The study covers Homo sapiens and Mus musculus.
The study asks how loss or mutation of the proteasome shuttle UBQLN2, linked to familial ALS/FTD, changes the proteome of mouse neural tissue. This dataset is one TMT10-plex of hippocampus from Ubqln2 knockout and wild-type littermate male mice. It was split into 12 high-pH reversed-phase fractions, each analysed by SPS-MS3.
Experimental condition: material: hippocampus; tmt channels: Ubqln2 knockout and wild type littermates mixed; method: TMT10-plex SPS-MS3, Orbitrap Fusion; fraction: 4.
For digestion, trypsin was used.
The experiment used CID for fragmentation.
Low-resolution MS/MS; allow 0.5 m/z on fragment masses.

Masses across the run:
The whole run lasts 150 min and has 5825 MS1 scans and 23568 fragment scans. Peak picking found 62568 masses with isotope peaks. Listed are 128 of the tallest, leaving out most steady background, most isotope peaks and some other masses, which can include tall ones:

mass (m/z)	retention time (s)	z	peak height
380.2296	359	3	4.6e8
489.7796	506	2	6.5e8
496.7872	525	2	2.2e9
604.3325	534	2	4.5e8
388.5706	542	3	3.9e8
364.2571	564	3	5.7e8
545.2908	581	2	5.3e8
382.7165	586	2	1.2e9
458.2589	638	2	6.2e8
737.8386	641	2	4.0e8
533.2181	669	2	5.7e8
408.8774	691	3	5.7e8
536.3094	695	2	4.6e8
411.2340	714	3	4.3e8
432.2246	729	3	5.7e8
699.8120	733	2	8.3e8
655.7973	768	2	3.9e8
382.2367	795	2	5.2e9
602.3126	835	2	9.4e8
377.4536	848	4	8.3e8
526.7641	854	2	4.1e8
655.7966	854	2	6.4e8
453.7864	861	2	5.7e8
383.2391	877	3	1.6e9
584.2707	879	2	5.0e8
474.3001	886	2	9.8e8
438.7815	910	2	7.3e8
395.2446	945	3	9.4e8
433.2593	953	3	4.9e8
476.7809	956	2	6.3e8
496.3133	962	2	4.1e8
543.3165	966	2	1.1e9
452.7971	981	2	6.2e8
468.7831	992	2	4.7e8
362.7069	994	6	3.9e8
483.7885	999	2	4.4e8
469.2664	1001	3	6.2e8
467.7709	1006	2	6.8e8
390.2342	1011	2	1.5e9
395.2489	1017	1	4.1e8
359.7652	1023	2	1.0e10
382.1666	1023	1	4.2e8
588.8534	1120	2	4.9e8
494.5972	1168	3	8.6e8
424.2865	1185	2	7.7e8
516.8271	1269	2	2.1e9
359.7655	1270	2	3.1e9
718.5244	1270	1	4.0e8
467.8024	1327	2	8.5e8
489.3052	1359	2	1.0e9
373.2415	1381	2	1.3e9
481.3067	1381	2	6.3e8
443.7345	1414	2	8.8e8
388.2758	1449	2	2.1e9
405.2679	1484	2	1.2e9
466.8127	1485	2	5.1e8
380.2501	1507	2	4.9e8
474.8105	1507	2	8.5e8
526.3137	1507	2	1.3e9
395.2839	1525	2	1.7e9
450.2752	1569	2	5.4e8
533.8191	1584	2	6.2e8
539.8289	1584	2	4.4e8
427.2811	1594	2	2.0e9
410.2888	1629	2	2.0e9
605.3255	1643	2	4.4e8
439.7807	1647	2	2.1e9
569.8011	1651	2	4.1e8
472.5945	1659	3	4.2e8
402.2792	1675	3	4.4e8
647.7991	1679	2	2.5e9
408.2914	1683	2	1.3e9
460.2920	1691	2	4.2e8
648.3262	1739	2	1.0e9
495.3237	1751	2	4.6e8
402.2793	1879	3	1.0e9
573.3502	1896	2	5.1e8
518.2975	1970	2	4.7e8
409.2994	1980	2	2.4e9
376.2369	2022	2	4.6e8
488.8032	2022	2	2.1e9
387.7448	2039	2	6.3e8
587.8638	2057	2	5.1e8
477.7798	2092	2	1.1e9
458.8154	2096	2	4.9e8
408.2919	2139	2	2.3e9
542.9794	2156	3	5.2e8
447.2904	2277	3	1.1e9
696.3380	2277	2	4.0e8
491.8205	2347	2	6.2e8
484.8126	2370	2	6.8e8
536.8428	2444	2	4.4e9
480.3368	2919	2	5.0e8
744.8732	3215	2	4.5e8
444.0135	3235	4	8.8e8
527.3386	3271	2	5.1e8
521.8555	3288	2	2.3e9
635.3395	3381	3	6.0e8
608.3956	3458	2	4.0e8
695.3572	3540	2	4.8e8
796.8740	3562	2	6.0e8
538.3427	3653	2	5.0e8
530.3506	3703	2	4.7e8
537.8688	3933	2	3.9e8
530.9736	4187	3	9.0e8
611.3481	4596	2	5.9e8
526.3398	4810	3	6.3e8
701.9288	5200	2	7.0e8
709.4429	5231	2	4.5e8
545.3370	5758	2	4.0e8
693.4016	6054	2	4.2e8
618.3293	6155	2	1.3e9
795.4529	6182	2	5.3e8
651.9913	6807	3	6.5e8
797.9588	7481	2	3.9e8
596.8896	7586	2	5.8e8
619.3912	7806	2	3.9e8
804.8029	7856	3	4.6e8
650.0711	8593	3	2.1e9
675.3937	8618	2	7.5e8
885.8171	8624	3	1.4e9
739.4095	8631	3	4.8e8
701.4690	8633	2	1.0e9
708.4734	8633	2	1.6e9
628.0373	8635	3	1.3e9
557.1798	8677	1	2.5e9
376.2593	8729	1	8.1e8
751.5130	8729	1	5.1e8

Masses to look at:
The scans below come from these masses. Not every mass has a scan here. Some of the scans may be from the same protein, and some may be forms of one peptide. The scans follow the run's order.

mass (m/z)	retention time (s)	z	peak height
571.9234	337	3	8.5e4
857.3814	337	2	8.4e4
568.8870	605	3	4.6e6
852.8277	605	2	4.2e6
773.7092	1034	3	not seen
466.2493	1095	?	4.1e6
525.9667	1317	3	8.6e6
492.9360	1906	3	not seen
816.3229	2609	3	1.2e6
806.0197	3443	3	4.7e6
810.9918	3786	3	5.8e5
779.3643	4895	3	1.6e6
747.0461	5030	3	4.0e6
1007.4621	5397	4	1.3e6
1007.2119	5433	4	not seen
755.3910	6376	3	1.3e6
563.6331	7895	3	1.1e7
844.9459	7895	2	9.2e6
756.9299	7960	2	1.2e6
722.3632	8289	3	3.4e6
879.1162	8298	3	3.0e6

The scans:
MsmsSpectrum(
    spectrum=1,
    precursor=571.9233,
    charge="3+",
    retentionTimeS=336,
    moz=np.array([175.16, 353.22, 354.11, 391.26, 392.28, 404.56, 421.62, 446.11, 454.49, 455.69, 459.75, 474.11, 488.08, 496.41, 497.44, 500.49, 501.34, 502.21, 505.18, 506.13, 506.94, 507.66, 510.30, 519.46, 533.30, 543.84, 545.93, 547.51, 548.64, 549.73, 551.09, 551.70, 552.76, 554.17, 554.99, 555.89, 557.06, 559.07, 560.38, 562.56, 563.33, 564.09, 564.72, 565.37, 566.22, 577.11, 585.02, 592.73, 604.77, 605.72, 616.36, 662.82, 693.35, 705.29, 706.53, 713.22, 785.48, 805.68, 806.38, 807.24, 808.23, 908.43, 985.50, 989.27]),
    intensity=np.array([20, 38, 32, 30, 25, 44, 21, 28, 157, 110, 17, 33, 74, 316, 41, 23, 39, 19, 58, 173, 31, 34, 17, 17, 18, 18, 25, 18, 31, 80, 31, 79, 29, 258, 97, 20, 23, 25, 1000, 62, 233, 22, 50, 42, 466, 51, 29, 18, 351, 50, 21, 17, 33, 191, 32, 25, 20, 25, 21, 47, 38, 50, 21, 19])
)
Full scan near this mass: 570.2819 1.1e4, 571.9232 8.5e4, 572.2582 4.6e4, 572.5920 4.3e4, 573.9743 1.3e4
Sequences that fit:
- [TMT6plex]-SSC[Carbamidomethyl]QDTTQADTDR 0.99
Fragment ions: 391.26 = y3 | 506.13 = y4 | 577.11 = y5 | 705.29 = y6 | 353.22 = y6^2 | 806.38 = y7 | 807.24 = b5 | 908.43 = b6 | 505.18 = b7^2 | 604.77 = b9^2 | 496.41 = b7-18^2 | 560.38 = b8-18^2 | 454.49 = y8^2 or b6^2 | 566.22 = prec-18^3 | 506.94 = y4 M+1

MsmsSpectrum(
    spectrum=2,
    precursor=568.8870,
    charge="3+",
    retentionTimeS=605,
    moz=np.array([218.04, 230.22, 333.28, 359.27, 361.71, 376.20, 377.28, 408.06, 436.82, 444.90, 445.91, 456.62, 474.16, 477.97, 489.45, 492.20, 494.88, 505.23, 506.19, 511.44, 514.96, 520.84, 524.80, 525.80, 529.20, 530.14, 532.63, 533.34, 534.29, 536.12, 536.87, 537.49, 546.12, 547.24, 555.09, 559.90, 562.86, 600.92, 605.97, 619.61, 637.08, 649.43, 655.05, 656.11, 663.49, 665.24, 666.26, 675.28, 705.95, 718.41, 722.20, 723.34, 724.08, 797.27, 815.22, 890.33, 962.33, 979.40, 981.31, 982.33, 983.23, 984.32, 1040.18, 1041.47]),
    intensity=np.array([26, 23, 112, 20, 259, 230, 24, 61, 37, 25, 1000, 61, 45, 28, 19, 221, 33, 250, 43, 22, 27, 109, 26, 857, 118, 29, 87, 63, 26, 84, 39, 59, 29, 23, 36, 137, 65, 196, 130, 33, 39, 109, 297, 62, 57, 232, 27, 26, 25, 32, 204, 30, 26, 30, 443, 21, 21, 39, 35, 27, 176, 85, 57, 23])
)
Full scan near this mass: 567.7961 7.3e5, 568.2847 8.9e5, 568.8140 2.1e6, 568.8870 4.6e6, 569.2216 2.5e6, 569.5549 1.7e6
Sequences that fit:
- SC[Carbamidomethyl]C[Carbamidomethyl]SC[Carbamidomethyl]C[Carbamidomethyl]PAGC[Carbamidomethyl]EK[TMT6plex] 0.99
Fragment ions: 376.20 = y1 | 505.23 = y2 | 665.24 = y3 | 333.28 = y3^2 | 722.20 = y4 | 361.71 = y4^2 | 890.33 = y6 | 445.91 = y6^2 | 525.80 = y7^2 | 605.97 = y8^2 | 649.43 = y9^2 | 408.06 = b3 | 655.05 = b5 | 815.22 = b6 | 456.62 = b7^2 | 983.23 = b8 | 492.20 = b8^2 | 1040.18 = b9 | 520.84 = b9^2 | 600.92 = b10^2 | 637.08 = b5-18 | 377.28 = y1 M+1 | 506.19 = y2 M+1 | 666.26 = y3 M+1 | 723.34 = y4 M+1 | 984.32 = b8 M+1

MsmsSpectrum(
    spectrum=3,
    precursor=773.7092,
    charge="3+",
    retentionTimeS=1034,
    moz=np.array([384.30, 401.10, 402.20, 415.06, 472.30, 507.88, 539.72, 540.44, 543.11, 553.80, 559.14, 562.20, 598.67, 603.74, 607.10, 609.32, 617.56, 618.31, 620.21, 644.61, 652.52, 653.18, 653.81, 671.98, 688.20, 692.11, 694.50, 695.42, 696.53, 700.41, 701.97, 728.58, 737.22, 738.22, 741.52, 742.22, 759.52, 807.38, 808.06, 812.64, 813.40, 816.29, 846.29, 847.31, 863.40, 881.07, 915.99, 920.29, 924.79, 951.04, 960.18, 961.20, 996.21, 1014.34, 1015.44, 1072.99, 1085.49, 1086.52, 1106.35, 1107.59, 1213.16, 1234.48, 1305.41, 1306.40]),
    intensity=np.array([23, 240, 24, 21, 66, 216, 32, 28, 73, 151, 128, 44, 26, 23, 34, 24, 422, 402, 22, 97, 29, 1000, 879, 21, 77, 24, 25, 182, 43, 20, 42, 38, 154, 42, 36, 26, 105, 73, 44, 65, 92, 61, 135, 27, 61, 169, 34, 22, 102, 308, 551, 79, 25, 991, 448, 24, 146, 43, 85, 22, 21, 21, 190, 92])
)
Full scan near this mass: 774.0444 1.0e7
Sequences that fit:
- [TMT6plex]-HAAGEPAGGEQAPASAESAPER 0.99
Fragment ions: 401.10 = y3 | 472.30 = y4 | 559.14 = y5 | 688.20 = y6 | 759.52 = y7 | 846.29 = y8 | 1014.34 = y10 | 507.88 = y10^2 | 1085.49 = y11 | 543.11 = y11^2 | 607.10 = y12^2 | 671.98 = y13^2 | 700.41 = y14^2 | 695.42 = b5 | 863.40 = b7 | 920.29 = b8 | 1106.35 = b10 | 553.80 = b10^2 | 1234.48 = b11 | 617.56 = b11^2 | 1305.41 = b12 | 653.18 = b12^2 | 701.97 = b13^2 | 737.22 = b14^2 | 816.29 = b16^2 | 881.07 = b17^2 | 924.79 = b18^2 | 960.18 = b19^2 | 1072.99 = b21^2 | 742.22 = y7-17 | 951.04 = b19-18^2 | 644.61 = b12-18^2 or b12-17^2 | 402.20 = y3 M+1 | 696.53 = b5 M+1 | 847.31 = y8 M+1 | 1015.44 = y10 M+1 | 1086.52 = y11 M+1 | 1306.40 = b12 M+1

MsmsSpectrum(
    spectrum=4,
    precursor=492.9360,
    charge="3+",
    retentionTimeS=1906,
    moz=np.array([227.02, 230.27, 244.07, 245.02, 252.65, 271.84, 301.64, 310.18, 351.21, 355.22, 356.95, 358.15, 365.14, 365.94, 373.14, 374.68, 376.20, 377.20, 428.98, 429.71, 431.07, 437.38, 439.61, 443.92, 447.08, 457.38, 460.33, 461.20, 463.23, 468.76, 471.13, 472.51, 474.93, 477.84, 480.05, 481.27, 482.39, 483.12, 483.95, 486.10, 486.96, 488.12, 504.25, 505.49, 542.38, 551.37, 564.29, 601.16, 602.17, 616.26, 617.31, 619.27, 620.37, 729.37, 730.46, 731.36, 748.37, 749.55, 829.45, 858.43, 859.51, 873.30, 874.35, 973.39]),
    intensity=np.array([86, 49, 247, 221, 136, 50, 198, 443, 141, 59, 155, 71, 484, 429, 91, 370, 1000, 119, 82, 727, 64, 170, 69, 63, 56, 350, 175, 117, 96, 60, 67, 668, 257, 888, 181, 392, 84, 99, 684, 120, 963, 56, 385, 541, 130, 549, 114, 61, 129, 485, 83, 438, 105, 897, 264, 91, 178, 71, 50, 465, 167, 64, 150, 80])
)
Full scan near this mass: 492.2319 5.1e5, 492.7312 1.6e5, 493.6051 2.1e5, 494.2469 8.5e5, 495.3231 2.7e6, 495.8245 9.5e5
Sequences that fit:
- [TMT6plex]-EQEIEDQK[TMT6plex] 0.90
Fragment ions: 376.20 = y1 | 504.25 = y2 | 252.65 = y2^2 | 619.27 = y3 | 310.18 = y3^2 | 748.37 = y4 | 374.68 = y4^2 | 431.07 = y5^2 | 616.26 = b3 | 729.37 = b4 | 365.14 = b4^2 | 858.43 = b5 | 429.71 = b5^2 | 973.39 = b6 | 551.37 = b7^2 | 542.38 = b7-18^2 | 377.20 = y1 M+1 | 617.31 = b3 M+1 | 620.37 = y3 M+1 | 730.46 = b4 M+1 | 749.55 = y4 M+1 | 859.51 = b5 M+1

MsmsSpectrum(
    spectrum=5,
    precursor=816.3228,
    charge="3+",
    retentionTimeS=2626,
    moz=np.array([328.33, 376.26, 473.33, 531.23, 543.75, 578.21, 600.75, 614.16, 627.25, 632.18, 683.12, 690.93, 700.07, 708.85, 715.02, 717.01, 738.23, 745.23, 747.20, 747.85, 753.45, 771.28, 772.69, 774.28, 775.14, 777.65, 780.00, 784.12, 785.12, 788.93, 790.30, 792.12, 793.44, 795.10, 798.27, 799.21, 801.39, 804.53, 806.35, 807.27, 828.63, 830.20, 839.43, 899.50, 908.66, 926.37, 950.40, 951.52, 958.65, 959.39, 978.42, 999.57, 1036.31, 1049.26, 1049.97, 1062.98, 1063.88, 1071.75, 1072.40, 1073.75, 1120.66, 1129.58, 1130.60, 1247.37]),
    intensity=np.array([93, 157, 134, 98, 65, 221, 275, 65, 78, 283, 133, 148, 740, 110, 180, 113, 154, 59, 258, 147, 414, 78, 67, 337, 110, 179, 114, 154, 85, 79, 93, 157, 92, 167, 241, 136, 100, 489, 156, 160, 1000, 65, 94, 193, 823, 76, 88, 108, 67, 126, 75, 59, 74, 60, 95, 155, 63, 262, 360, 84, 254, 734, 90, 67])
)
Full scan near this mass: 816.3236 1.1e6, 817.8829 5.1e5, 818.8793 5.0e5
Sequences that fit:
- [Acetyl]-M[Oxidation]DPETC[Carbamidomethyl]PC[Carbamidomethyl]PTGGSC[Carbamidomethyl]TC[Carbamidomethyl]SDK[TMT6plex] 0.99
Fragment ions: 376.26 = y1 | 578.21 = y3 | 738.23 = y4 | 839.43 = y5 | 543.75 = y7^2 | 600.75 = y9^2 | 700.07 = y11^2 | 780.00 = y12^2 | 828.63 = y13^2 | 908.66 = y14^2 | 959.39 = y15^2 | 1072.40 = y17^2 | 1129.58 = y18^2 | 632.18 = b5 | 792.12 = b6 | 1049.26 = b8 | 1247.37 = b10 | 804.53 = b14^2 | 1036.31 = b18^2 | 1062.98 = y17-18^2 | 614.16 = b5-18 | 926.37 = b16-18^2

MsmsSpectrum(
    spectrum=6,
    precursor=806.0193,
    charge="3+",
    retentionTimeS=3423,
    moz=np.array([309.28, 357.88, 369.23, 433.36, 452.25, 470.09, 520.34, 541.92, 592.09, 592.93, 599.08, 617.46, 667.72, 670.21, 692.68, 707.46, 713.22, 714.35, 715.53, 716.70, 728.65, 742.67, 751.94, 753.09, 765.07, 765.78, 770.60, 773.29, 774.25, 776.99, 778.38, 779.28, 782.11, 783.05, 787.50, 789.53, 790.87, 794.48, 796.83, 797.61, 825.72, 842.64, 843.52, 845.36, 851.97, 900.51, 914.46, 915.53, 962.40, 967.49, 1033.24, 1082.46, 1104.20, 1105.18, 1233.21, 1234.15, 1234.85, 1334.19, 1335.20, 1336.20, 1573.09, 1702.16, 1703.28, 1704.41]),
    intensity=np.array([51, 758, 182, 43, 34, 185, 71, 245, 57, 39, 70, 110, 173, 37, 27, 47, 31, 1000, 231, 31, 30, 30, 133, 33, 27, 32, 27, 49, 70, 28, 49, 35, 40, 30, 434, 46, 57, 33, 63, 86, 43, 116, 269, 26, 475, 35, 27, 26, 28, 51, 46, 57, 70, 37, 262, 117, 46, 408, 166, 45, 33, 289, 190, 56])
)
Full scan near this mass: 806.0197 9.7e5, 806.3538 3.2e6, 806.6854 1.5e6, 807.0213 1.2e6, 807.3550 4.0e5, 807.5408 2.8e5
Sequences that fit:
- [Acetyl]-MDSHC[Carbamidomethyl]EC[Carbamidomethyl]AAETPAAEPPSGK[TMT6plex] 0.99
Fragment ions: 433.36 = y2 | 520.34 = y3 | 309.28 = y4^2 | 714.35 = y5 | 843.52 = y6 | 914.46 = y7 | 1082.46 = y9 | 541.92 = y9^2 | 1033.24 = b8 | 1104.20 = b9 | 1233.21 = b10 | 1334.19 = b11 | 667.72 = b11^2 | 751.94 = b13^2 | 787.50 = b14^2 | 851.97 = b15^2 | 900.51 = b16^2 | 967.49 = y8-18 | 842.64 = b15-18^2 | 357.88 = y5^2 or b3-18 | 617.46 = y4 or b10^2 | 715.53 = y5 M+1 | 1105.18 = b9 M+1 | 1234.15 = b10 M+1 | 1335.20 = b11 M+1

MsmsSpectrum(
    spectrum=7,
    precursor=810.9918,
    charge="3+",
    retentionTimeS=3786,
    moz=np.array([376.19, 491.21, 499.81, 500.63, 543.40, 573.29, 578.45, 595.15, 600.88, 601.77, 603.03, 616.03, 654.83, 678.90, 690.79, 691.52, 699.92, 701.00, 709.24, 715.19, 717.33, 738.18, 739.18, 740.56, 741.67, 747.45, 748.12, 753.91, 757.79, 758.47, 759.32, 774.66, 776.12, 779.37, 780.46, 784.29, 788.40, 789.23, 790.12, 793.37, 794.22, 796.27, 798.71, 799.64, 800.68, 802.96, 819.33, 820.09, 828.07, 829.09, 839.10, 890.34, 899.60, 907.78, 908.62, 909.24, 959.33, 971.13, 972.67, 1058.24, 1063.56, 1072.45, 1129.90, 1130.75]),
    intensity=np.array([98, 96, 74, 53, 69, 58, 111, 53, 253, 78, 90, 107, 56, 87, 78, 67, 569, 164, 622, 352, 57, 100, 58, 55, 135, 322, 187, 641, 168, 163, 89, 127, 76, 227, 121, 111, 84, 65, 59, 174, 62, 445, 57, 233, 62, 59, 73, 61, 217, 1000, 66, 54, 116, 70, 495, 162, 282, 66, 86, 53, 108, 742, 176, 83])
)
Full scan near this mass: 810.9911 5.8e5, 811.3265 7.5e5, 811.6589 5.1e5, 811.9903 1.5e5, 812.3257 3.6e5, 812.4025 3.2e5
Against scan 5, the neutral mass is about 15.99 Da lighter. Shared peaks include that scan's y1, y3, y4, y9^2, y11^2, y14^2, y15^2 and y18^2. Moved by the same mass: scan 5's b6 to 776.12.
Sequences that fit:
- [Acetyl]-MDPETC[Carbamidomethyl]PC[Carbamidomethyl]PTGGSC[Carbamidomethyl]TC[Carbamidomethyl]SDK[TMT6plex] 0.99
Fragment ions: 376.19 = y1 | 491.21 = y2 | 578.45 = y3 | 738.18 = y4 | 600.88 = y9^2 | 699.92 = y11^2 | 908.62 = y14^2 | 959.33 = y15^2 | 1129.90 = y18^2 | 776.12 = b6 | 899.60 = y14-18^2 | 616.03 = b10^2 or b5 | 739.18 = y4 M+1

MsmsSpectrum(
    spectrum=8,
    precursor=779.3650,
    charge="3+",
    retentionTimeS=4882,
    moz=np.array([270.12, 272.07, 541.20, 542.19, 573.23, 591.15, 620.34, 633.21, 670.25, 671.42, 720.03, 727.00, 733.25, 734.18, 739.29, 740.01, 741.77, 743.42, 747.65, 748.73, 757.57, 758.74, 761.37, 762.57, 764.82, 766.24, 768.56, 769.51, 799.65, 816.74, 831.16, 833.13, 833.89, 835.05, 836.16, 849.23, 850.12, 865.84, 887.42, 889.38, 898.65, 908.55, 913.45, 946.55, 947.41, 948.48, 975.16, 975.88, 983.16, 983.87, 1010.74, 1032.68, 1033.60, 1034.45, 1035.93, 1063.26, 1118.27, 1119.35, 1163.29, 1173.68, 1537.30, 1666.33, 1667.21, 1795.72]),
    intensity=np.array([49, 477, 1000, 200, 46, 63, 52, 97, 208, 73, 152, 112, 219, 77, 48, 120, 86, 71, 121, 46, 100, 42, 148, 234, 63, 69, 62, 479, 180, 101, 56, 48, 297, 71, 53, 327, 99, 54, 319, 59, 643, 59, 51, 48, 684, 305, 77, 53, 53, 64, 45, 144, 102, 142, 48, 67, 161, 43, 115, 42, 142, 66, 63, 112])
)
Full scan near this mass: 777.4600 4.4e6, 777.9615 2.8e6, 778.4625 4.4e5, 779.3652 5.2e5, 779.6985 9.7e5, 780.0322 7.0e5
Sequences that fit:
- [TMT6plex]-SSSEITLSEC[Carbamidomethyl]DVEEPGDPR 0.99
Fragment ions: 272.07 = y2 | 541.20 = y5 | 670.25 = y6 | 620.34 = b4 | 733.25 = b5 | 947.41 = b7 | 1034.45 = b8 | 720.03 = b11^2 | 769.51 = b12^2 | 833.89 = b13^2 | 1795.72 = b14 | 898.65 = b14^2 | 975.88 = b16^2 | 1032.68 = b17^2 | 573.23 = b9-18^2 | 889.38 = b14-18^2 | 542.19 = y5 M+1 | 671.42 = y6 M+1 | 734.18 = b5 M+1 | 948.48 = b7 M+1

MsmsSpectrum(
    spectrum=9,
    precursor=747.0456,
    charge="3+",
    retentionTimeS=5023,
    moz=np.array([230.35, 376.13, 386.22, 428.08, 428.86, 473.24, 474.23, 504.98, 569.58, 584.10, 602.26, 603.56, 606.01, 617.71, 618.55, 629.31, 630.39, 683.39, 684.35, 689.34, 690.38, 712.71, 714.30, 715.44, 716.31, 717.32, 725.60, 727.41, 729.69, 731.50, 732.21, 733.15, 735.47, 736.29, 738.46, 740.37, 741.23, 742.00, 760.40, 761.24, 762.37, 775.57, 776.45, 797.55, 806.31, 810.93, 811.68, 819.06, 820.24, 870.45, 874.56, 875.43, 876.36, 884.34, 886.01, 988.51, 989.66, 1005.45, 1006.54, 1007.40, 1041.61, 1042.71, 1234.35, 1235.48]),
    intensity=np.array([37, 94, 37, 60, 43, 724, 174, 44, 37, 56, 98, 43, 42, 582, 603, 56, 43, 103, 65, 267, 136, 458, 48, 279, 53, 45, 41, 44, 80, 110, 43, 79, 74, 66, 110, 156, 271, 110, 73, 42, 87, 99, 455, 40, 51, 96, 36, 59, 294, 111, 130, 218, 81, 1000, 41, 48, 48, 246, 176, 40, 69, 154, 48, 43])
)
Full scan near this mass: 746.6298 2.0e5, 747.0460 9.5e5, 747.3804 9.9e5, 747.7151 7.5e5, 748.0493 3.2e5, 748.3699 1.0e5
Sequences that fit:
- [TMT6plex]-RGWPETYDMNASEPK[TMT6plex] 0.99
Fragment ions: 376.13 = y1 | 473.24 = y2 | 602.26 = y3 | 689.34 = y4 | 760.40 = y5 | 874.56 = y6 | 1005.45 = y7 | 386.22 = b1 | 629.31 = b3 | 617.71 = b8^2 | 683.39 = b9^2 | 740.37 = b10^2 | 884.34 = b13^2 | 731.50 = b10-18^2 | 741.23 = prec-18^3 | 474.23 = y2 M+1 | 690.38 = y4 M+1 | 761.24 = y5 M+1 | 1006.54 = y7 M+1

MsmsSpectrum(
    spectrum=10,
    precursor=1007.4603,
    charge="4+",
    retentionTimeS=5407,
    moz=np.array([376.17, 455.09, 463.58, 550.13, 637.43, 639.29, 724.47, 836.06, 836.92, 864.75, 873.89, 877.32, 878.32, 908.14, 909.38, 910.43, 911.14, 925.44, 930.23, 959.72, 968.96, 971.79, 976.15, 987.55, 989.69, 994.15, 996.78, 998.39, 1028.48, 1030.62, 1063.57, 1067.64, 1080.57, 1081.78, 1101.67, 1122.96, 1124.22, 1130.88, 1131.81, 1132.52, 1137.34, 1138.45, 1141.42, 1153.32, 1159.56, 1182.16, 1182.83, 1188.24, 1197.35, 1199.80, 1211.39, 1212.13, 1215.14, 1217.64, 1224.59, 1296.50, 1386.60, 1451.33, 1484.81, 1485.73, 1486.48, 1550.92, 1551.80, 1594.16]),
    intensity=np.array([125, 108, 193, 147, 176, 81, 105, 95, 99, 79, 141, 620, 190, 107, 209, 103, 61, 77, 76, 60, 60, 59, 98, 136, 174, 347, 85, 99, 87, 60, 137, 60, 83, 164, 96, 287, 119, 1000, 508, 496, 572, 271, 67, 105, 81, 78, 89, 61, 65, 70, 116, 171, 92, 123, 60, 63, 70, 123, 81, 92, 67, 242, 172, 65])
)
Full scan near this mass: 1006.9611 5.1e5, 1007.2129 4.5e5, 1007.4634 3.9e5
Sequences that fit:
- [TMT6plex]-EHQEGVPN[Deamidated]SDEGYWDSTTPGPEEESISNSSSSK[TMT6plex] at M+1 0.80
- [TMT6plex]-EHQ[Deamidated]EGVPNSDEGYWDSTTPGPEEESISNSSSSK[TMT6plex] at M+1 0.10
Fragment ions, taking the likeliest candidate: 376.17 = y1 | 550.13 = y3 | 637.43 = y4 | 724.47 = y5 | 925.44 = y7 | 909.38 = b6 | 455.09 = b6^2 | 836.92 = b13^2 | 987.55 = b15^2 | 1081.78 = b17^2 | 1386.60 = b23^2 | 1451.33 = b24^2 | 1122.96 = b18-18^2 | 1485.73 = b25-18^2 | 1550.92 = b26^2 or y27-17^2 | 910.43 = b6 M+1

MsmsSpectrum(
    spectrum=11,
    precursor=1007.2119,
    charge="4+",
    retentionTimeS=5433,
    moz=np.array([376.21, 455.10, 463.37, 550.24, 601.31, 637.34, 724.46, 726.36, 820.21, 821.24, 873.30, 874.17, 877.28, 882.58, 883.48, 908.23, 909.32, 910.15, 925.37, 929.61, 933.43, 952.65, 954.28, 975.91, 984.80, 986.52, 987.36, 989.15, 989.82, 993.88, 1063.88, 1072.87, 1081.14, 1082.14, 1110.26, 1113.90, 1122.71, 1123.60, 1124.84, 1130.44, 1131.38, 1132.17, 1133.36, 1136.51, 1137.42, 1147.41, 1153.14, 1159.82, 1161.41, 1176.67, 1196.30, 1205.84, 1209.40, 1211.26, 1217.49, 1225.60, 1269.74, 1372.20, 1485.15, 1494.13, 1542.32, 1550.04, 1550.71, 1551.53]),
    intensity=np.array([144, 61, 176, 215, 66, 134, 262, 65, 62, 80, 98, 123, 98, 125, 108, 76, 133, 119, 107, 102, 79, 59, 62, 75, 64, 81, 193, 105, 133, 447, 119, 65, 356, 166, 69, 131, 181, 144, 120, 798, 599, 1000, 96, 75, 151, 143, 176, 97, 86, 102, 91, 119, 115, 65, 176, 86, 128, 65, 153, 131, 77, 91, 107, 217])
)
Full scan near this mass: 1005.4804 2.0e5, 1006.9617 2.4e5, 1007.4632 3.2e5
Sequences that fit:
- [TMT6plex]-EHQEGVPNSDEGYWDSTTPGPEEESISNSSSSK[TMT6plex] at M+1 0.90
Fragment ions: 376.21 = y1 | 550.24 = y3 | 637.34 = y4 | 724.46 = y5 | 925.37 = y7 | 882.58 = y15^2 | 933.43 = y16^2 | 909.32 = b6 | 455.10 = b6^2 | 726.36 = b11^2 | 929.61 = b14^2 | 1081.14 = b17^2 | 1494.13 = b25^2 | 1550.71 = b26^2 | 821.24 = y6-17 | 1122.71 = b18-18^2 | 1485.15 = b25-18^2 | 463.37 = y2 or y7^2

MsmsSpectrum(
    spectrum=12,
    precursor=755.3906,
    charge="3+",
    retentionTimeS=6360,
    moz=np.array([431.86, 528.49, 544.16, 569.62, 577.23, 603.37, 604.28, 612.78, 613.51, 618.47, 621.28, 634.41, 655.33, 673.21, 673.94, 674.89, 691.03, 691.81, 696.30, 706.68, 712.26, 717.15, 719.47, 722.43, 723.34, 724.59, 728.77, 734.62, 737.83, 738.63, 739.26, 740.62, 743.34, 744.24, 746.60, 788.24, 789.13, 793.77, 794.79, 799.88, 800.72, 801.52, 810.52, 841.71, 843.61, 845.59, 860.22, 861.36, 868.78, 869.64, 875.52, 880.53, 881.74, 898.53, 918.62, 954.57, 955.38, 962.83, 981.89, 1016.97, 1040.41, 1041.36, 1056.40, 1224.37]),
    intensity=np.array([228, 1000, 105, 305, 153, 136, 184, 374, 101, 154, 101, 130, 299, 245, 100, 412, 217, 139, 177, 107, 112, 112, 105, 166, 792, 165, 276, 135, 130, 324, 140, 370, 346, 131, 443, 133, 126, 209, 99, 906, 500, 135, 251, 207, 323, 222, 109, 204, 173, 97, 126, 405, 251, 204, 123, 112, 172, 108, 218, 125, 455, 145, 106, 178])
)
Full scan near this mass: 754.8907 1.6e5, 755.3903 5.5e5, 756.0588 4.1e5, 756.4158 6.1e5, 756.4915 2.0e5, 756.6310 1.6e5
Sequences that fit:
- [TMT6plex]-LPEPTLC[Carbamidomethyl]PATGGSPEPGAAGR 0.90
Fragment ions: 528.49 = y6 | 841.71 = y9 | 898.53 = y10 | 612.78 = y14^2 | 799.88 = y17^2 | 569.62 = b3 | 880.53 = b6 | 981.89 = b18^2

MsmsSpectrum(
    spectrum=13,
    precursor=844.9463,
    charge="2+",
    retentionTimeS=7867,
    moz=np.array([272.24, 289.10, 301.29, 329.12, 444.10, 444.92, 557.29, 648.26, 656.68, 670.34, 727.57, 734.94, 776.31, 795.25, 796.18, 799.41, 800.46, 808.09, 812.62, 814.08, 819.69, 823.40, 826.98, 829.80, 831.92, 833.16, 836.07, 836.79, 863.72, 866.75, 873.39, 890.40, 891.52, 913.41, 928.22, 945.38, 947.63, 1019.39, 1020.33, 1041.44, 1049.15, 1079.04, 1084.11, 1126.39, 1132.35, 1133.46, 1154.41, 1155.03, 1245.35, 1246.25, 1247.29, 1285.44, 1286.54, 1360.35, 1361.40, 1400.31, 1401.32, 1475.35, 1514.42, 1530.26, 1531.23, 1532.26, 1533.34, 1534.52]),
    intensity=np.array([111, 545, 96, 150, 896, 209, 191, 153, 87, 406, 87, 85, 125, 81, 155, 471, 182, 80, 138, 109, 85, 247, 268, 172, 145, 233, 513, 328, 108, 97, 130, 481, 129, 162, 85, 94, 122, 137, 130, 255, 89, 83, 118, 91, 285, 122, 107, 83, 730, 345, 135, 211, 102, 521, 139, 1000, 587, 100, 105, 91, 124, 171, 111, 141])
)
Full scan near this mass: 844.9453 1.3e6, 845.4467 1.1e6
Sequences that fit:
- [TMT6plex]-VDILENQLMDNR 0.99
Fragment ions: 289.10 = y2 | 648.26 = y5 | 776.31 = y6 | 890.40 = y7 | 1019.39 = y8 | 1132.35 = y9 | 1245.35 = y10 | 1360.35 = y11 | 329.12 = b1 | 444.10 = b2 | 557.29 = b3 | 670.34 = b4 | 799.41 = b5 | 913.41 = b6 | 1041.44 = b7 | 1154.41 = b8 | 1285.44 = b9 | 1400.31 = b10 | 301.29 = a1 | 836.07 = prec-18^2 | 836.79 = prec-17^2 | 444.92 = b2 M+1 | 800.46 = b5 M+1 | 891.52 = y7 M+1 | 1133.46 = y9 M+1 | 1246.25 = y10 M+1 | 1286.54 = b9 M+1 | 1361.40 = y11 M+1 | 1401.32 = b10 M+1

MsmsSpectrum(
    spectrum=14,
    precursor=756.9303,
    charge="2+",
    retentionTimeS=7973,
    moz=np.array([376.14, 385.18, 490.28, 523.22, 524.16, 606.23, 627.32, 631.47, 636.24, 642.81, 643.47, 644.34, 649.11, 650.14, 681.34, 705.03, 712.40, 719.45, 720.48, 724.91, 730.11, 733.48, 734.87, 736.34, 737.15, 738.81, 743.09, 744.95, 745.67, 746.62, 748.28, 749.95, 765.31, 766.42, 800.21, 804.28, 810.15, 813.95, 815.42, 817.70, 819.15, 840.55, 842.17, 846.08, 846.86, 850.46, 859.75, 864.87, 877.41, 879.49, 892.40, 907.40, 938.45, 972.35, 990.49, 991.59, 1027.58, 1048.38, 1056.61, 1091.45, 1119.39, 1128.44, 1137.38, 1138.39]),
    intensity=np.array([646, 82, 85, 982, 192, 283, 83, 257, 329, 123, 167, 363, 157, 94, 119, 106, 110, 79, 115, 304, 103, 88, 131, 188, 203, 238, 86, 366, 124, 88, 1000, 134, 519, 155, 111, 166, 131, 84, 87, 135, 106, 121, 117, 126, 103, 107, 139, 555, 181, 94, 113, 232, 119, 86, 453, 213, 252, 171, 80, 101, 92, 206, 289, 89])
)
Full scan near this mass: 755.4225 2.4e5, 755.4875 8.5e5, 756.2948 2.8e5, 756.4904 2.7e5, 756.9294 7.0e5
Sequences that fit:
- VGEVTYVELFK[TMT6plex] 0.99
Fragment ions: 376.14 = y1 | 523.22 = y2 | 636.24 = y3 | 765.31 = y4 | 1027.58 = y6 | 1128.44 = y7 | 385.18 = b4 | 649.11 = b6 | 877.41 = b8 | 990.49 = b9 | 1137.38 = b10 | 972.35 = b9-18 | 1119.39 = b10-18 | 524.16 = y2 M+1 | 766.42 = y4 M+1 | 991.59 = b9 M+1 | 1138.39 = b10 M+1

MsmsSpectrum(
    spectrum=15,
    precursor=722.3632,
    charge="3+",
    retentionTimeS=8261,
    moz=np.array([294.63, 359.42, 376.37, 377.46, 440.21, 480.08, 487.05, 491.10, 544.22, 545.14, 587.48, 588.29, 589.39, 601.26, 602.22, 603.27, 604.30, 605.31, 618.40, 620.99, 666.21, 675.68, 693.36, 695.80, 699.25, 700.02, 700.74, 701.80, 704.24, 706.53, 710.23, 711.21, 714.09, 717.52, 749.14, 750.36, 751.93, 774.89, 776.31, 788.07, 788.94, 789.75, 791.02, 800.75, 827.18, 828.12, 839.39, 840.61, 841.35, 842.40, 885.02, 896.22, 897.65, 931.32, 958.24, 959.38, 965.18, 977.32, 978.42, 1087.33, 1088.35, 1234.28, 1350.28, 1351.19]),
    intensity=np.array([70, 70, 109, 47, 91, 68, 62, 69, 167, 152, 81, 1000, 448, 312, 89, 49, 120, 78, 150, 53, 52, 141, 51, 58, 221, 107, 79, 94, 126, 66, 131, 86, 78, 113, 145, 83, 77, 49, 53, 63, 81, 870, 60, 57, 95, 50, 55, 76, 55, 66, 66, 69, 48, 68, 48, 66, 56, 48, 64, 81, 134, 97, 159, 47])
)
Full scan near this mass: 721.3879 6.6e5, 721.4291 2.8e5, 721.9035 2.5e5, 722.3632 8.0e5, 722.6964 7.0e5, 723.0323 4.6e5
Sequences that fit:
- [TMT6plex]-ELEPEMEFDVEPDK[TMT6plex] 0.99
Fragment ions: 376.37 = y1 | 491.10 = y2 | 588.29 = y3 | 294.63 = y3^2 | 717.52 = y4 | 931.32 = y6 | 604.30 = y8^2 | 601.26 = b3 | 827.18 = b5 | 958.24 = b6 | 1087.33 = b7 | 544.22 = b7^2 | 1234.28 = b8 | 675.68 = b9^2 | 789.75 = b11^2 | 699.25 = y4-18 | 666.21 = b9-18^2 | 589.39 = y3 M+1 | 602.22 = b3 M+1 | 828.12 = b5 M+1

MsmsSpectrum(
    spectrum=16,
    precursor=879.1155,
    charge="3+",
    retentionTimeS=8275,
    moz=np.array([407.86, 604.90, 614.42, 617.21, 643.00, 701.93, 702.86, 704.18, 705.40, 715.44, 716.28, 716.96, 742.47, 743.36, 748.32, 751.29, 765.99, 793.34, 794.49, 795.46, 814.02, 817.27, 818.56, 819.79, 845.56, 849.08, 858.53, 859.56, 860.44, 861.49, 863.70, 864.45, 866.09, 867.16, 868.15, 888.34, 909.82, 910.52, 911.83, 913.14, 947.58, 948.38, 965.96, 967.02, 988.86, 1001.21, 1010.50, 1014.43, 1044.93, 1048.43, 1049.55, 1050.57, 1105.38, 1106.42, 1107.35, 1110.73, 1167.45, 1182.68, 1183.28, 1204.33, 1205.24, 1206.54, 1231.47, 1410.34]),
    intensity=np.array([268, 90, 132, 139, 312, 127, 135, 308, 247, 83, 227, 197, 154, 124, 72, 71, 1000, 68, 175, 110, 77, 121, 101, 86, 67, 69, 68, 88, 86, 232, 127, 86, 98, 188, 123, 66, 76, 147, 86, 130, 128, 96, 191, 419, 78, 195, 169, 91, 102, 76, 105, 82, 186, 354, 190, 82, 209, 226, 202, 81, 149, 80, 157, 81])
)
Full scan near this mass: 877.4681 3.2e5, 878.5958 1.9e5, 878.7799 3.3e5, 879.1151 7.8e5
Sequences that fit: unassigned

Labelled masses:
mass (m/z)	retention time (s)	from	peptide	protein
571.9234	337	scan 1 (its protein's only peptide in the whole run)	[TMT6plex]-SSC[Carbamidomethyl]QDTTQADTDR	Disp2 (rests on one peptide)
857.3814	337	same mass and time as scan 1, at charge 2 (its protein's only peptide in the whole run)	[TMT6plex]-SSC[Carbamidomethyl]QDTTQADTDR	Disp2 (rests on one peptide)
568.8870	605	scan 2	SC[Carbamidomethyl]C[Carbamidomethyl]SC[Carbamidomethyl]C[Carbamidomethyl]PAGC[Carbamidomethyl]EK[TMT6plex]	Mt3
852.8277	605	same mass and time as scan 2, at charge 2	SC[Carbamidomethyl]C[Carbamidomethyl]SC[Carbamidomethyl]C[Carbamidomethyl]PAGC[Carbamidomethyl]EK[TMT6plex]	Mt3
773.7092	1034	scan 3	[TMT6plex]-HAAGEPAGGEQAPASAESAPER	Amer2
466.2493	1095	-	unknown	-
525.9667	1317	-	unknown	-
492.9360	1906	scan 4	[TMT6plex]-EQEIEDQK[TMT6plex]	-
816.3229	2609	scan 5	[Acetyl]-M[Oxidation]DPETC[Carbamidomethyl]PC[Carbamidomethyl]PTGGSC[Carbamidomethyl]TC[Carbamidomethyl]SDK[TMT6plex]	Mt3
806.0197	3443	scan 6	[Acetyl]-MDSHC[Carbamidomethyl]EC[Carbamidomethyl]AAETPAAEPPSGK[TMT6plex]	Amer2
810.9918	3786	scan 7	[Acetyl]-MDPETC[Carbamidomethyl]PC[Carbamidomethyl]PTGGSC[Carbamidomethyl]TC[Carbamidomethyl]SDK[TMT6plex]	Mt3
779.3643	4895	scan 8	[TMT6plex]-SSSEITLSEC[Carbamidomethyl]DVEEPGDPR	Sipa1l3
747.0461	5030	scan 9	[TMT6plex]-RGWPETYDMNASEPK[TMT6plex]	Sipa1l3
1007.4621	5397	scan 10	[TMT6plex]-EHQEGVPN[Deamidated]SDEGYWDSTTPGPEEESISNSSSSK[TMT6plex] at M+1 (uncertain)	Amer2
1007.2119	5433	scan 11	[TMT6plex]-EHQEGVPNSDEGYWDSTTPGPEEESISNSSSSK[TMT6plex] at M+1	Amer2
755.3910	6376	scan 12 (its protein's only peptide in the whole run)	[TMT6plex]-LPEPTLC[Carbamidomethyl]PATGGSPEPGAAGR	Cacna1e (rests on one peptide)
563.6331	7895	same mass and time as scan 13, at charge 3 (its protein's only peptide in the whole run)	[TMT6plex]-VDILENQLMDNR	Gstm7 (rests on one peptide)
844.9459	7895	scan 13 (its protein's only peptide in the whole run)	[TMT6plex]-VDILENQLMDNR	Gstm7 (rests on one peptide)
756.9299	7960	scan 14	VGEVTYVELFK[TMT6plex]	Myef2
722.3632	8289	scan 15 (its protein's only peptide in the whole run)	[TMT6plex]-ELEPEMEFDVEPDK[TMT6plex]	Pnn (rests on one peptide)
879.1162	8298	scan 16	unknown	-

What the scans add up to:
- Scans 2, 5 and 7: 2 peptides of Metallothionein-3 (Mt3, P28184). These scans cover residues 1-19 and 33-44 of its 68 residues.
- Scans 3, 6, 10 and 11: 3 peptides of APC membrane recruitment protein 2 (Amer2, Q8CCJ4). These scans cover residues 38-57, 252-273 and 513-545 of its 672 residues.
- Scans 8 and 9: 2 peptides of Signal-induced proliferation-associated 1-like protein 3 (Sipa1l3, G3X9J0). These scans cover residues 164-182 and 1042-1056 of its 1776 residues.